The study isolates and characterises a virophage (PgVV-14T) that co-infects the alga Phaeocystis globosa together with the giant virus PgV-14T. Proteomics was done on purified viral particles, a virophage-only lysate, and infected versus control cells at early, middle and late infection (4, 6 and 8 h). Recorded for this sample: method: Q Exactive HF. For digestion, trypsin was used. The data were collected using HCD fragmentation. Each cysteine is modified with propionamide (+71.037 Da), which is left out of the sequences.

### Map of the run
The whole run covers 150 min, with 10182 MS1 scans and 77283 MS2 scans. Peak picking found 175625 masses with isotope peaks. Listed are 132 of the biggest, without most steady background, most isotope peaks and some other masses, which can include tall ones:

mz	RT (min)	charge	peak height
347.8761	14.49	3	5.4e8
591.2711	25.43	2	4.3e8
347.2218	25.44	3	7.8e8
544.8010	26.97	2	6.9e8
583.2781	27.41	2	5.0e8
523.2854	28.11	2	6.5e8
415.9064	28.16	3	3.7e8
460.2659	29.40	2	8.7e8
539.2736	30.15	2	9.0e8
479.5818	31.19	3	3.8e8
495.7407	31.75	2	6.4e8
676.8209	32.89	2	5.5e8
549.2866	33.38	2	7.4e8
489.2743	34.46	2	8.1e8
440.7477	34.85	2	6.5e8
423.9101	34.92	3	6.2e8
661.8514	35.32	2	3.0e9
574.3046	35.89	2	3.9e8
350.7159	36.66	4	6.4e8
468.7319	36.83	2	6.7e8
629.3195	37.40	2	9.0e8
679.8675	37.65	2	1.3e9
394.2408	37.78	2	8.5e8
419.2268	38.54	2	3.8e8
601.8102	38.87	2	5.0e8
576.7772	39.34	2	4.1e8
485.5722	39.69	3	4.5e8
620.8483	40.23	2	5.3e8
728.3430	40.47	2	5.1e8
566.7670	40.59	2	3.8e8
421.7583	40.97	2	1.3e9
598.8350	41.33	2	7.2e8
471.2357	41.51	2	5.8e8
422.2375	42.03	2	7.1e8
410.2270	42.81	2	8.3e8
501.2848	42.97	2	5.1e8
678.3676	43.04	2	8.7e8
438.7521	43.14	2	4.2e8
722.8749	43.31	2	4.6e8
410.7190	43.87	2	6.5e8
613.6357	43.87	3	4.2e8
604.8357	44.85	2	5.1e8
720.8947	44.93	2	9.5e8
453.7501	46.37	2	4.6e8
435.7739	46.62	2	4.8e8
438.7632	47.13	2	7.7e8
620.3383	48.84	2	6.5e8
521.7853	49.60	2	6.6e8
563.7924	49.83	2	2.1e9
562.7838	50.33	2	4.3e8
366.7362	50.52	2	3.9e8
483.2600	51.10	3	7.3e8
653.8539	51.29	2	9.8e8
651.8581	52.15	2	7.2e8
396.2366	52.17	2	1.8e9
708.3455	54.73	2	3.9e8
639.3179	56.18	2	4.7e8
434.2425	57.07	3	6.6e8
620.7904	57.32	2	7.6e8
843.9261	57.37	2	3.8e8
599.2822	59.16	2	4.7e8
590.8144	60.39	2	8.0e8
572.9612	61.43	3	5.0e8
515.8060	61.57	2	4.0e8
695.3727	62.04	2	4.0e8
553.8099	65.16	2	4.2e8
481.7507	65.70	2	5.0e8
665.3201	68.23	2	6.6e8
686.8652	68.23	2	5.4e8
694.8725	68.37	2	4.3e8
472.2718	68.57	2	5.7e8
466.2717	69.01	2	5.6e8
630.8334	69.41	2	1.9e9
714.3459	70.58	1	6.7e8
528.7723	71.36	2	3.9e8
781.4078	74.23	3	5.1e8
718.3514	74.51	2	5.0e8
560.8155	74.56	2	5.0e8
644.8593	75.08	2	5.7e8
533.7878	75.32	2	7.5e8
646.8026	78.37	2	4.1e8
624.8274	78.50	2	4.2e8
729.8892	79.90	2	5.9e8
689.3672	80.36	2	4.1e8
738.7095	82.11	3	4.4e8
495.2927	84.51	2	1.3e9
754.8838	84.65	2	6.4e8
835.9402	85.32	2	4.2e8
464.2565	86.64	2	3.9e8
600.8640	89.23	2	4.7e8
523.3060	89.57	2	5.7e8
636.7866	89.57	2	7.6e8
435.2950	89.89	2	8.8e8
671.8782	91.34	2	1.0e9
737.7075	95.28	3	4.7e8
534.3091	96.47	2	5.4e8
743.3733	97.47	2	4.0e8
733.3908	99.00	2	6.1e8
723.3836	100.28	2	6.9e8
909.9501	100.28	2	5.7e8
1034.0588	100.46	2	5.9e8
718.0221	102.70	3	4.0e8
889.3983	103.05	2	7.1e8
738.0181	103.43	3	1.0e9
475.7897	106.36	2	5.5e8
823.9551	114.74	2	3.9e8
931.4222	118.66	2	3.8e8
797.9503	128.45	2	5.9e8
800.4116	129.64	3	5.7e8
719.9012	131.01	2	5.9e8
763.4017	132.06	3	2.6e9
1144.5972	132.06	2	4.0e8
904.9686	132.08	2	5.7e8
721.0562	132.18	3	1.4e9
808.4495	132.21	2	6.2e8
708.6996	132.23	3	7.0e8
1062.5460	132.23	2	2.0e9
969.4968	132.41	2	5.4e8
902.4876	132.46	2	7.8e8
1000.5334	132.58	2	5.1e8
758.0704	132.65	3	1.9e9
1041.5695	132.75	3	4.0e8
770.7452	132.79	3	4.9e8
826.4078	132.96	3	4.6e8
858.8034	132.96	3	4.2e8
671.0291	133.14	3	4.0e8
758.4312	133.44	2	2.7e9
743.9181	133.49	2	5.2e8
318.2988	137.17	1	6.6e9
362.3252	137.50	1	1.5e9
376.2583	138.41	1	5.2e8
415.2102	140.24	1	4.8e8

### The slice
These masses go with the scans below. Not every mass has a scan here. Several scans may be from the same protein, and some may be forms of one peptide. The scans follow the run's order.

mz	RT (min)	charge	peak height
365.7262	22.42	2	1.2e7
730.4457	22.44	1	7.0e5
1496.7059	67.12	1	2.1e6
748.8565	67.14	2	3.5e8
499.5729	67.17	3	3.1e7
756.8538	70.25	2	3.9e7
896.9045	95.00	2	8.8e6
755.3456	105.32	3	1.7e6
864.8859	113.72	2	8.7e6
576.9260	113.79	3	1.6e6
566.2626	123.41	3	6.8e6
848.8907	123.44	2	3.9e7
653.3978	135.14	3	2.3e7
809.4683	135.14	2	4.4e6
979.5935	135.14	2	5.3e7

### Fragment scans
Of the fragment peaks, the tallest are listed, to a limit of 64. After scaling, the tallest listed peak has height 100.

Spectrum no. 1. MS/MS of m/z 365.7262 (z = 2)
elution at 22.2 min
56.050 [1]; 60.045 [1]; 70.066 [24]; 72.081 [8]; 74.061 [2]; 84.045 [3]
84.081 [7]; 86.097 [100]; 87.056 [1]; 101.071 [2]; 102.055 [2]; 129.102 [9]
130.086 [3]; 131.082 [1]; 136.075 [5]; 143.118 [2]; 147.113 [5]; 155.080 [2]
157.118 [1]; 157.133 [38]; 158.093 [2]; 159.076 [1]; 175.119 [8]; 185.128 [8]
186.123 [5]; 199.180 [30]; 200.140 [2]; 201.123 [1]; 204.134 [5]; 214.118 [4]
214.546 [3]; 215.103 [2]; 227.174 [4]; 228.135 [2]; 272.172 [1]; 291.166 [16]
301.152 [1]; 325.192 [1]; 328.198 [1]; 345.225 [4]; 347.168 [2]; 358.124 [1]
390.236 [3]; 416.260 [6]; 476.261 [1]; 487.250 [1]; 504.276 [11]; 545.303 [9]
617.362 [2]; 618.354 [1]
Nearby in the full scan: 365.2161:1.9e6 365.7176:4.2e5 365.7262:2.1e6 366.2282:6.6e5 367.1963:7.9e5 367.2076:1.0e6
Ion assignments:
60.045 immonium S
72.081 immonium V
84.081 immonium K-NH3
86.097 immonium L/I
87.056 immonium N
129.102 y1-H2O+
130.086 y1-NH3+
147.113 y1+
186.123 y2-H2O+
199.180 a2+
200.140 IN-CO internal
204.134 y2+
214.118 NV internal
227.174 b2+
228.135 IN internal
291.166 y3+
301.152 NVS internal
390.236 y4+
487.250 y5-NH3+
504.276 y5+
617.362 y6+
Sequences that fit:
1. LINVSGK 99%
Source protein: Photosystem II CP43 reaction center protein (psbC, G9FIC1, Phaeocystis antarctica)

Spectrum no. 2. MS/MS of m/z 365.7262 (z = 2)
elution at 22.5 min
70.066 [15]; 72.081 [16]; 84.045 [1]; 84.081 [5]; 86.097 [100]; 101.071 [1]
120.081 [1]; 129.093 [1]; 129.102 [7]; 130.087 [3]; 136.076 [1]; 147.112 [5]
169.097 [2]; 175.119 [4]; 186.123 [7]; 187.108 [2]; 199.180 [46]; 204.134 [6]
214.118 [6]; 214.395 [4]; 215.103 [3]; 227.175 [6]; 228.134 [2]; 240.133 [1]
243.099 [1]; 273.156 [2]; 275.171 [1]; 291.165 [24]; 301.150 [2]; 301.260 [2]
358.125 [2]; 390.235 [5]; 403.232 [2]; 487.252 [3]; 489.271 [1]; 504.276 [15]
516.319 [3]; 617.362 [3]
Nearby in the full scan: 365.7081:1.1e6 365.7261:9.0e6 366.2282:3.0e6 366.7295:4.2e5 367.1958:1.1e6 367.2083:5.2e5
Same precursor as scan 1 and at about the same time. Recurring here: scan 1's b2+, y1+, y2+, y3+, y4+, y5+ and y6+.
Ion assignments:
72.081 immonium V
84.081 immonium K-NH3
86.097 immonium L/I
129.102 y1-H2O+
130.087 y1-NH3+
147.112 y1+
186.123 y2-H2O+
187.108 y2-NH3+
199.180 a2+
204.134 y2+
214.118 NV internal
227.175 b2+
228.134 IN internal
273.156 y3-H2O+
291.165 y3+
301.150 NVS internal
390.235 y4+
487.252 y5-NH3+
504.276 y5+
617.362 y6+
Sequences that fit:
1. LINVSGK 99%
Source protein: Photosystem II CP43 reaction center protein (psbC, G9FIC1, Phaeocystis antarctica)

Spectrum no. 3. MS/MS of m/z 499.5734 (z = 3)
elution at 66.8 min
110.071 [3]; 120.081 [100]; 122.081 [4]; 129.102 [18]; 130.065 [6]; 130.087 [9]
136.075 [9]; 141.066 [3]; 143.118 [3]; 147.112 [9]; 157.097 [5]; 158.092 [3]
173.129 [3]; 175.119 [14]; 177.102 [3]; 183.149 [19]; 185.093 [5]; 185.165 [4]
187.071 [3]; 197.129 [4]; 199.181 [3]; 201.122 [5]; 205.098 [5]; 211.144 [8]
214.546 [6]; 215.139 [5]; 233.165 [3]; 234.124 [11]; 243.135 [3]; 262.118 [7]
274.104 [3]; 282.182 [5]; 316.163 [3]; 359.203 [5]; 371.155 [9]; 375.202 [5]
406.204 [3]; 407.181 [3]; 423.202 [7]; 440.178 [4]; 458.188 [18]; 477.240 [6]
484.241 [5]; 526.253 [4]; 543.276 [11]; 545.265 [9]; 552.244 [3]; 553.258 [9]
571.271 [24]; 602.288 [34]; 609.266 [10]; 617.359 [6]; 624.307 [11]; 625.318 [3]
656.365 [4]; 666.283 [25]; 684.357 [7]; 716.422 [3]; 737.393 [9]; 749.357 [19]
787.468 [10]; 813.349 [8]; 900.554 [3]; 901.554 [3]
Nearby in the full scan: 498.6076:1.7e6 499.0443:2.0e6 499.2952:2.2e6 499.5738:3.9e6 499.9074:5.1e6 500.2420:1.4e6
Ion assignments:
120.081 immonium F
157.097 a2+
158.092 y1-NH3+
175.119 y1+
177.102 FG-CO internal
185.093 b2+
187.071 GE internal
205.098 FG internal
215.139 EI-CO internal
243.135 EI internal
262.118 FGG internal
274.104 SGE internal
359.203 y3-CH4SO+
371.155 PSGE internal
375.202 IFGG internal
407.181 y7++
423.202 y3+
440.178 b5-H2O+
458.188 b5+
484.241 PSGEI internal
543.276 a6+
545.265 y5-CH4SO+
552.244 y4+
553.258 b6-H2O+
571.271 b6+
602.288 y6-CH4SO+
609.266 y5+
656.365 a7+
666.283 y6+
684.357 b7+
749.357 y7-CH4SO+
813.349 y7+
Sequences that fit:
1. SPSGEIIFGGETM(+15.99)R 99%
Source protein: Photosystem II CP43 reaction center protein (psbC, G9FIC1, Phaeocystis antarctica)

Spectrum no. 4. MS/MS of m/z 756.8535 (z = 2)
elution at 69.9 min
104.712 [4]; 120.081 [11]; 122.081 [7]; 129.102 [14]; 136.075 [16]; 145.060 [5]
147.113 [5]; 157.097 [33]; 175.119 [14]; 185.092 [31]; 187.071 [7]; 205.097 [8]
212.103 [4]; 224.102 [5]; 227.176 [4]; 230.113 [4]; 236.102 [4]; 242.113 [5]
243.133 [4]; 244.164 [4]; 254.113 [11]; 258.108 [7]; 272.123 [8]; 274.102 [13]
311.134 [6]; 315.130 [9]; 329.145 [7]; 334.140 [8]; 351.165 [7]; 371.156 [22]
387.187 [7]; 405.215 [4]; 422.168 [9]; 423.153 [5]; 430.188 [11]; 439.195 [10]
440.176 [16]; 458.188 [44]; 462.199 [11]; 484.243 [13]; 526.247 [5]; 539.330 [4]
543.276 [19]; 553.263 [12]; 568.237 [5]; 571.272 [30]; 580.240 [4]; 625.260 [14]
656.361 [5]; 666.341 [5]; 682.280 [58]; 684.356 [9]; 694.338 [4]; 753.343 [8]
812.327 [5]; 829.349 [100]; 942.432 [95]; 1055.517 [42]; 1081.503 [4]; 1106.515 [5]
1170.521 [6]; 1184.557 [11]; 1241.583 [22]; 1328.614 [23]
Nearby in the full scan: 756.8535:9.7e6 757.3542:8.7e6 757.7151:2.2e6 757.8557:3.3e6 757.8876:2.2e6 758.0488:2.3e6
Against scan 3, this peptide measures about 15.99 Da heavier. Shared peaks include that scan's b2+, b5+, b6+, b7+ and y1+. Moved by the same mass: scan 3's y3+ to 439.195, y4+ to 568.237, y5+ to 625.260, y6+ to 682.280, y7+ to 829.349.
Ion assignments:
120.081 immonium F
145.060 SG internal
157.097 a2+
175.119 y1+
185.092 b2+
187.071 GE internal
205.097 FG internal
224.102 PSG-H2O internal
227.176 II internal
242.113 PSG internal
243.133 EI internal
254.113 b3-H2O+
272.123 b3+
274.102 SGE internal
311.134 b4-H2O+
329.145 b4+
371.156 PSGE internal
387.187 SGEI internal
422.168 y3-NH3+
439.195 y3+
440.176 b5-H2O+
458.188 b5+
484.243 PSGEI internal
543.276 a6+
553.263 b6-H2O+
568.237 y4+
571.272 b6+
625.260 y5+
656.361 a7+
666.341 b7-H2O+
682.280 y6+
684.356 b7+
812.327 y7-NH3+
829.349 y7+
942.432 y8+
1055.517 y9+
1184.557 y10+
1241.583 y11+
1328.614 y12+
Sequences that fit:
1. SPSGEIIFGGETM(+31.99)R 85%
2. something unlisted 15%
Source protein: Photosystem II CP43 reaction center protein (psbC, G9FIC1, Phaeocystis antarctica)

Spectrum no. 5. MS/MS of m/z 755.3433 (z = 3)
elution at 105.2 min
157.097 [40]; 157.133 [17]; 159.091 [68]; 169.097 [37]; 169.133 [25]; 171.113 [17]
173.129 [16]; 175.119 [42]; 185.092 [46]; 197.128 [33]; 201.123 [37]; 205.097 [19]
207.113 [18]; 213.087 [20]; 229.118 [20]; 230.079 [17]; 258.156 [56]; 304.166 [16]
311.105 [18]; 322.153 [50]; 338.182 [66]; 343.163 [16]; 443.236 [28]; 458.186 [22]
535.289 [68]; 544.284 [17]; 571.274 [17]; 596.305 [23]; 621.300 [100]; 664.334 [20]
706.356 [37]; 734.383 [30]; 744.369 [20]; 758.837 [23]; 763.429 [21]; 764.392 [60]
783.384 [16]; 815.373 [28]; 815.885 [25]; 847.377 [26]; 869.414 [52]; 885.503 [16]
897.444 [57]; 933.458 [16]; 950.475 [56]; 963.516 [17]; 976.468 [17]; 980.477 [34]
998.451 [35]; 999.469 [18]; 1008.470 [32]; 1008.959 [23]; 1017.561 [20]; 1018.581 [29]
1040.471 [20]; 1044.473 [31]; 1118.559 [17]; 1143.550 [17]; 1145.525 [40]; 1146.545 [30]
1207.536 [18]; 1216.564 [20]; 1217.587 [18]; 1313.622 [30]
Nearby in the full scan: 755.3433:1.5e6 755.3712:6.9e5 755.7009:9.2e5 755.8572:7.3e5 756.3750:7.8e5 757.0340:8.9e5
Ion assignments:
157.097 a2+
159.091 immonium W
175.119 y1+
185.092 b2+
258.156 y2-CH4SO+
322.153 y2+
458.186 b5+
571.274 b6+
815.373 y13-CH4SO++
847.377 y13++
1008.470 y17-CH4SO++
1040.471 y17++
Sequences that fit:
1. SPSGEIIFGGETMRFW(+31.99)DM(+15.99)R 20%
2. SPSGEIIFGGETM(+31.99)RFWDM(+15.99)R 15%
3. something unlisted 65%
The doubt is over which residue is modified.
Source protein: Photosystem II CP43 reaction center protein (psbC, G9FIC1, Phaeocystis antarctica), if the peptide is right

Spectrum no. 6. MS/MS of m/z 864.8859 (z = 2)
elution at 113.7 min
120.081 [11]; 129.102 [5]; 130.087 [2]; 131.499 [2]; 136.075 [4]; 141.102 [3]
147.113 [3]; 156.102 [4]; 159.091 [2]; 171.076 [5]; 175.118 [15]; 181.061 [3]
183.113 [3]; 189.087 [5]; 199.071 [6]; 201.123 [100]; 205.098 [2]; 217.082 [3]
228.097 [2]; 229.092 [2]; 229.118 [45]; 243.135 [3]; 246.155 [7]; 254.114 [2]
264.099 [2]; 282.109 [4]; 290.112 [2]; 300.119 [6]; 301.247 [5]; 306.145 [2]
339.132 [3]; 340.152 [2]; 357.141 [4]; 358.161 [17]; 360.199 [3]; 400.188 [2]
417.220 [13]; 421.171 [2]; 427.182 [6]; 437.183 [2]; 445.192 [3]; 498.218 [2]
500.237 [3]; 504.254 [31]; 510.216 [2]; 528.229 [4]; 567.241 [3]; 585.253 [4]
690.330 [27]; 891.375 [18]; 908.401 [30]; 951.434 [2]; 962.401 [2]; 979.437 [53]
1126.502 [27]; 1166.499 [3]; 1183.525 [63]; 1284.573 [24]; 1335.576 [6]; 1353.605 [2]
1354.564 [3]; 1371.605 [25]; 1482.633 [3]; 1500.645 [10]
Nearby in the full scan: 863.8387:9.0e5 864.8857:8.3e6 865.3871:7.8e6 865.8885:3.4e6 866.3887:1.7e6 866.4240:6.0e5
Ion assignments:
120.081 immonium F
159.091 immonium W
171.076 ST-H2O internal
175.118 y1+
189.087 ST internal
199.071 ES-H2O internal
201.123 a2+
205.098 GF internal
217.082 ES internal
229.118 b2+
243.135 IE internal
246.155 y2+
290.112 AW(+31.99) internal
306.145 TGF internal
340.152 b3-H2O+
358.161 b3+
360.199 y3+
417.220 y4+
427.182 b4-H2O+
437.183 FAW(+31.99) internal
445.192 b4+
504.254 y5+
528.229 b5-H2O+
585.253 b6-H2O+
690.330 y6+
891.375 y7-NH3+
908.401 y7+
962.401 y8-NH3+
979.437 y8+
1126.502 y9+
1166.499 y10-NH3+
1183.525 y10+
1284.573 y11+
1353.605 y12-H2O+
1371.605 y12+
1482.633 y13-H2O+
1500.645 y13+
Sequences that fit:
1. DIESTGFAW(+31.99)WSGNAR 90%
Source protein: Photosystem II CP43 reaction center protein (psbC, G9FIC1, Phaeocystis antarctica)

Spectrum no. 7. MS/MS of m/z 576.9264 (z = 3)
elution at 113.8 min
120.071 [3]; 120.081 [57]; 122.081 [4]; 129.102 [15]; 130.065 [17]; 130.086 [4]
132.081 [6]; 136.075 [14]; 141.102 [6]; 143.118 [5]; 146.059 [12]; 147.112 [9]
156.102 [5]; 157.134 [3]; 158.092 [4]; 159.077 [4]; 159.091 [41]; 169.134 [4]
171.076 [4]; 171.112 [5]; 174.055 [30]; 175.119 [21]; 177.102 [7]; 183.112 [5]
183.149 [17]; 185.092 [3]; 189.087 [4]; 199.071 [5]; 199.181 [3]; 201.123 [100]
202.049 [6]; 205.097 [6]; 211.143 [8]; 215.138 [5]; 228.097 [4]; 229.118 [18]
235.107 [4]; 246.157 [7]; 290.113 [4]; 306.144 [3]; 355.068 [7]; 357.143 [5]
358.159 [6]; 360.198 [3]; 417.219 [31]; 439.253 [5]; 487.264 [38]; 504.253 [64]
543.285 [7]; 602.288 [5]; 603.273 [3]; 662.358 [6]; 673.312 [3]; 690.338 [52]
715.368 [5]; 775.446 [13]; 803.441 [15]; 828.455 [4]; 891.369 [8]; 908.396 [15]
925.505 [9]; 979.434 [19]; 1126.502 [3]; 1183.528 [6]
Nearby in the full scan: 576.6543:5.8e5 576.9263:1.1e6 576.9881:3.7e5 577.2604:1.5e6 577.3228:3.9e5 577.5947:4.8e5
The same neutral mass as scan 6, at another charge and at about the same time. Shared peaks include scan 6's y3+, y4+, y5+, y6+, y7+, y8+, y9+ and y10+.
Ion assignments:
120.081 immonium F
158.092 y1-NH3+
159.077 TG internal
159.091 immonium W
171.076 ST-H2O internal
175.119 y1+
177.102 GF-CO internal
189.087 ST internal
201.123 a2+
205.097 GF internal
229.118 b2+
246.157 y2+
290.113 AW(+31.99) internal
306.144 TGF internal
358.159 b3+
360.198 y3+
417.219 y4+
504.253 y5+
673.312 y6-NH3+
690.338 y6+
891.369 y7-NH3+
908.396 y7+
979.434 y8+
1126.502 y9+
1183.528 y10+
Sequences that fit:
1. DIESTGFAW(+31.99)WSGNAR 90%
Source protein: Photosystem II CP43 reaction center protein (psbC, G9FIC1, Phaeocystis antarctica)

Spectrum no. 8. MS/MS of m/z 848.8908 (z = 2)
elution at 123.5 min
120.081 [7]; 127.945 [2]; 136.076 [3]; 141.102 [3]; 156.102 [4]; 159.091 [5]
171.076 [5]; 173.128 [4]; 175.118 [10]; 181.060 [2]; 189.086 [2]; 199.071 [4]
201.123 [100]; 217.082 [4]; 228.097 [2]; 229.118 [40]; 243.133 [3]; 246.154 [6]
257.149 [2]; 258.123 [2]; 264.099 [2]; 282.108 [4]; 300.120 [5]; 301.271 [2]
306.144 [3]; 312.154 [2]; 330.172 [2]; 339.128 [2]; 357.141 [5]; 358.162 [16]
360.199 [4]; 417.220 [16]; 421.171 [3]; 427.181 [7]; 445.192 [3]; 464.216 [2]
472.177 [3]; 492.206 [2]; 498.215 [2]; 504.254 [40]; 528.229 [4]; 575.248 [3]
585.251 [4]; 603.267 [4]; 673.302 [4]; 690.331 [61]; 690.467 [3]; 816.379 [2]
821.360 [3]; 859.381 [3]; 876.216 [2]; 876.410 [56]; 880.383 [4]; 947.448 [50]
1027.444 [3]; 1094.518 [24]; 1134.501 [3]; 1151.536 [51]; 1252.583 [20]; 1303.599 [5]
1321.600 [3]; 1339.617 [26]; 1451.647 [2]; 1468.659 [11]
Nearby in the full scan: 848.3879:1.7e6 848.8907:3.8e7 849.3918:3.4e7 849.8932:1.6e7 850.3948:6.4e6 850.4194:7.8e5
Compared with scan 6, this peptide measures about 31.99 Da lighter. The peaks in common include scan 6's b3+, b4+, y1+, y2+, y3+, y4+, y5+ and y6+. Shifted by that mass: scan 6's y7+ to 876.410, y8+ to 947.448, y9+ to 1094.518, y10+ to 1151.536, y11+ to 1252.583.
Ion assignments:
120.081 immonium F
159.091 immonium W
171.076 ST-H2O internal
175.118 y1+
189.086 ST internal
199.071 ES-H2O internal
201.123 a2+
217.082 ES internal
229.118 b2+
243.133 IE internal
246.154 y2+
258.123 AW internal
306.144 TGF internal
358.162 b3+
360.199 y3+
417.220 y4+
427.181 b4-H2O+
445.192 b4+
504.254 y5+
528.229 b5-H2O+
585.251 b6-H2O+
603.267 b6+
673.302 y6-NH3+
690.331 y6+
821.360 b8+
859.381 y7-NH3+
876.410 y7+
947.448 y8+
1094.518 y9+
1134.501 y10-NH3+
1151.536 y10+
1252.583 y11+
1321.600 y12-H2O+
1339.617 y12+
1468.659 y13+
Sequences that fit:
1. DIESTGFAWWSGNAR 99%
Source protein: Photosystem II CP43 reaction center protein (psbC, G9FIC1, Phaeocystis antarctica)

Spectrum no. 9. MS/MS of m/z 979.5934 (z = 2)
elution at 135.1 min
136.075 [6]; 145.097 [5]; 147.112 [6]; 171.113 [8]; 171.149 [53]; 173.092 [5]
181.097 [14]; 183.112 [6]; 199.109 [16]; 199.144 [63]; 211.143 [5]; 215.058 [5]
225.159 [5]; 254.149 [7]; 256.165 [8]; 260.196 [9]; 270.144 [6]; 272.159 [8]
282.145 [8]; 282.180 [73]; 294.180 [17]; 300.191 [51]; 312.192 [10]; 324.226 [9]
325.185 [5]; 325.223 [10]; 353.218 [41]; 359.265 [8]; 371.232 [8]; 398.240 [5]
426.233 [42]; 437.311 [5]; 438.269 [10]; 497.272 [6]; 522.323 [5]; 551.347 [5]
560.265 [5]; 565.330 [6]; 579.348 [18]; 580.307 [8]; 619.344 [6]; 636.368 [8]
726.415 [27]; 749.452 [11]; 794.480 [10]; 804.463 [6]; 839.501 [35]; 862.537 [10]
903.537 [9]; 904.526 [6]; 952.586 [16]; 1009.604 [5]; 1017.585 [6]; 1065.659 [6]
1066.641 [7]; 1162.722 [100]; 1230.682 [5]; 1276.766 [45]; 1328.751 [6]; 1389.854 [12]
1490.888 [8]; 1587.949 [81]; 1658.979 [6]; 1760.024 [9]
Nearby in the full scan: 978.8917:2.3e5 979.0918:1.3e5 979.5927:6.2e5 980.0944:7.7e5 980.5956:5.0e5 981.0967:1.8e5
Ion assignments:
136.075 immonium Y
145.097 TA-CO internal
147.112 y1+
171.113 PT-CO internal
171.149 a2+
173.092 TA internal
181.097 PT-H2O internal
199.109 PT internal
199.144 b2+
211.143 PL internal
254.149 VTA-H2O internal
260.196 y2+
270.144 TAP internal
272.159 VTA internal
282.180 b3-H2O+
294.180 PTL-H2O internal
300.191 b3+
312.192 PTL internal
324.226 PLI internal
325.185 LNP internal
353.218 b4-H2O+
359.265 y3+
371.232 b4+
426.233 PTLN internal
437.311 PLII internal
438.269 LNPL internal
522.323 y4+
579.348 y5+
636.368 PTLNPL internal
726.415 y6+
794.480 y14++
839.501 y7+
952.586 y8+
1065.659 y9+
1162.722 y10+
1276.766 y11+
1389.854 y12+
1490.888 y13+
1587.949 y14+
1658.979 y15+
1760.024 y16+
Sequences that fit:
1. VVTAPTLNPLIIFGYVLK 99%
Source protein: Photosystem II CP43 reaction center protein (psbC, G9FIC1, Phaeocystis antarctica)

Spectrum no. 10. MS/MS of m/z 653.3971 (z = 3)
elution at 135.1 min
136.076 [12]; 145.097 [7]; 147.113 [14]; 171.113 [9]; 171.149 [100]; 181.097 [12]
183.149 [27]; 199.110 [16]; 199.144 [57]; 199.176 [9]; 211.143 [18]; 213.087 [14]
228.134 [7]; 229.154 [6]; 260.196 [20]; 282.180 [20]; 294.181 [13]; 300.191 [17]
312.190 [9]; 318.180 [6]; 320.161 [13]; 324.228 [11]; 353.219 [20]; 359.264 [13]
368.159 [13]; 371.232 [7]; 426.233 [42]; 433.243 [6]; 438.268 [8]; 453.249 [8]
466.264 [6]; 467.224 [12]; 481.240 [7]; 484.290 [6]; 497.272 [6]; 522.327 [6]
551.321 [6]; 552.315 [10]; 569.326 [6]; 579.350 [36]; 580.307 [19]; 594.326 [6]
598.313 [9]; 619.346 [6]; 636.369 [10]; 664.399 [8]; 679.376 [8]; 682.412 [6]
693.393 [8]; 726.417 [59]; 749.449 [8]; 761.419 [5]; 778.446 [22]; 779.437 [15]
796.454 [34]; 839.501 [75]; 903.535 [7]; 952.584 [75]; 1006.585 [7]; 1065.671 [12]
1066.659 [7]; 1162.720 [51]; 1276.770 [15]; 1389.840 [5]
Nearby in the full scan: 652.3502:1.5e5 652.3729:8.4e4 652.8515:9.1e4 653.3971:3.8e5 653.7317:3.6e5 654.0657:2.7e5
The same neutral mass as scan 9, in a different charge state and at about the same time. The peaks in common include scan 9's y5+, y6+, y7+, y8+, y9+, y10+, y11+ and y12+.
Ion assignments:
136.076 immonium Y
147.113 y1+
171.149 a2+
183.149 PL-CO internal
199.144 b2+
211.143 PL internal
228.134 LN internal
260.196 y2+
282.180 b3-H2O+
294.181 PTL-H2O internal
300.191 b3+
312.190 PTL internal
318.180 IFG internal
320.161 GYV internal
324.228 PLI internal
353.219 b4-H2O+
359.264 y3+
368.159 FGY internal
371.232 b4+
426.233 PTLN internal
433.243 GYVL internal
438.268 LNPL internal
467.224 FGYV internal
481.240 IFGY internal
522.327 y4+
551.321 b6-H2O+
569.326 b6+
579.350 y5+
636.369 PTLNPL internal
664.399 b7-H2O+
682.412 b7+
726.417 y6+
778.446 b8-H2O+
796.454 b8+
839.501 y7+
952.584 y8+
1006.585 b10+
1065.671 y9+
1162.720 y10+
1276.770 y11+
1389.840 y12+
Sequences that fit:
1. VVTAPTLNPLIIFGYVLK 99%
Source protein: Photosystem II CP43 reaction center protein (psbC, G9FIC1, Phaeocystis antarctica)

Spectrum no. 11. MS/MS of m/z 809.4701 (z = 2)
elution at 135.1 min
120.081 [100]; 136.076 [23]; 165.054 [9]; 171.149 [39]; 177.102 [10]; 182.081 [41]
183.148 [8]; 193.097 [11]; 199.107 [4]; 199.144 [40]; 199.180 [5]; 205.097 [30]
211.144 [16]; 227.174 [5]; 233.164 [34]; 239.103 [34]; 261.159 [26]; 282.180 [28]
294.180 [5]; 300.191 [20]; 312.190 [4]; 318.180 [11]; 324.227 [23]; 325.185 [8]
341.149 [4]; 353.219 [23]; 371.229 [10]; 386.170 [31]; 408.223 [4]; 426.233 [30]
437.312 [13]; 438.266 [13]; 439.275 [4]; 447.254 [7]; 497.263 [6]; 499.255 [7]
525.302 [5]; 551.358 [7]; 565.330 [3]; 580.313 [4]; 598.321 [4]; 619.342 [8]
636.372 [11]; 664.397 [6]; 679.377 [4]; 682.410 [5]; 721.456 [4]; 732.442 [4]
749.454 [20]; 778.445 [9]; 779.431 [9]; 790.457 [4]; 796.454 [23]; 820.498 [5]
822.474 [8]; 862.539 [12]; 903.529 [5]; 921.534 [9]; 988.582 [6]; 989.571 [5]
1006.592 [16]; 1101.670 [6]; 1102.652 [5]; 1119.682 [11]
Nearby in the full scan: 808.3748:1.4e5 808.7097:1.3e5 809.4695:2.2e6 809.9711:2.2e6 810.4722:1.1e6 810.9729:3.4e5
Compared with scan 10, the neutral mass is about 340.24 Da lighter. The two peak together, so the shorter may have broken off the longer in the ion source. Recurring here: scan 10's b2+, b3+, b4+, b7+, b8+ and b10+. Shifted by that mass: scan 10's y4+ to 182.081 (y1+ here), y5+ to 239.103 (y2+ here), y6+ to 386.170 (y3+ here), y7+ to 499.255 (y4+ here), y10+ to 822.474 (y7+ here).
Ion assignments:
120.081 immonium F
136.076 immonium Y
171.149 a2+
177.102 FG-CO internal
182.081 y1+
183.148 PL-CO internal
199.107 PT internal
199.144 b2+
199.180 LI-CO internal
205.097 FG internal
211.144 PL internal
227.174 LI internal
233.164 IF-CO internal
239.103 y2+
261.159 IF internal
282.180 b3-H2O+
294.180 PTL-H2O internal
300.191 b3+
312.190 PTL internal
318.180 IFG internal
324.227 PLI internal
325.185 LNP internal
353.219 b4-H2O+
371.229 b4+
386.170 y3+
426.233 PTLN internal
437.312 PLII internal
499.255 y4+
636.372 PTLNPL internal
664.397 b7-H2O+
682.410 b7+
778.445 b8-H2O+
779.431 b8-NH3+
796.454 b8+
822.474 y7+
988.582 b10-H2O+
989.571 b10-NH3+
1006.592 b10+
1101.670 b11-H2O+
1102.652 b11-NH3+
1119.682 b11+
Sequences that fit:
1. VVTAPTLNPLIIFGY 99%
Source protein: Photosystem II CP43 reaction center protein (psbC, G9FIC1, Phaeocystis antarctica)

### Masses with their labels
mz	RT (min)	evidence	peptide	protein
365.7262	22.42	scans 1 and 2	LINVSGK	psbC
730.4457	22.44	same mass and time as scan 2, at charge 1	LINVSGK	psbC
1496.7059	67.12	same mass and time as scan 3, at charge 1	SPSGEIIFGGETM(+15.99)R	psbC
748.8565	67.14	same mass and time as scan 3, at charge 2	SPSGEIIFGGETM(+15.99)R	psbC
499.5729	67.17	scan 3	SPSGEIIFGGETM(+15.99)R	psbC
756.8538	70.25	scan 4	SPSGEIIFGGETM(+31.99)R	psbC
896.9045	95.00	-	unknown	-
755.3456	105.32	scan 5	SPSGEIIFGGETMRFW(+31.99)DM(+15.99)R (only a guess)	psbC, if the peptide is right
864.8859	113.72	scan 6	DIESTGFAW(+31.99)WSGNAR	psbC
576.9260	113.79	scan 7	DIESTGFAW(+31.99)WSGNAR	psbC
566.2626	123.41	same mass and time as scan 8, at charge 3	DIESTGFAWWSGNAR	psbC
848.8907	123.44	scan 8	DIESTGFAWWSGNAR	psbC
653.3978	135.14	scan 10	VVTAPTLNPLIIFGYVLK	psbC
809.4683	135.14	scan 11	VVTAPTLNPLIIFGY	psbC
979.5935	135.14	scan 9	VVTAPTLNPLIIFGYVLK	psbC

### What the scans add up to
- Scans 1, 2, 3, 4, 6, 7, 8, 9, 10 and 11: 5 peptides of Photosystem II CP43 reaction center protein (psbC, G9FIC1, Phaeocystis antarctica). These scans cover residues 25-46, 196-213 and 342-355 of its 471 residues. Scan 5 may belong here too.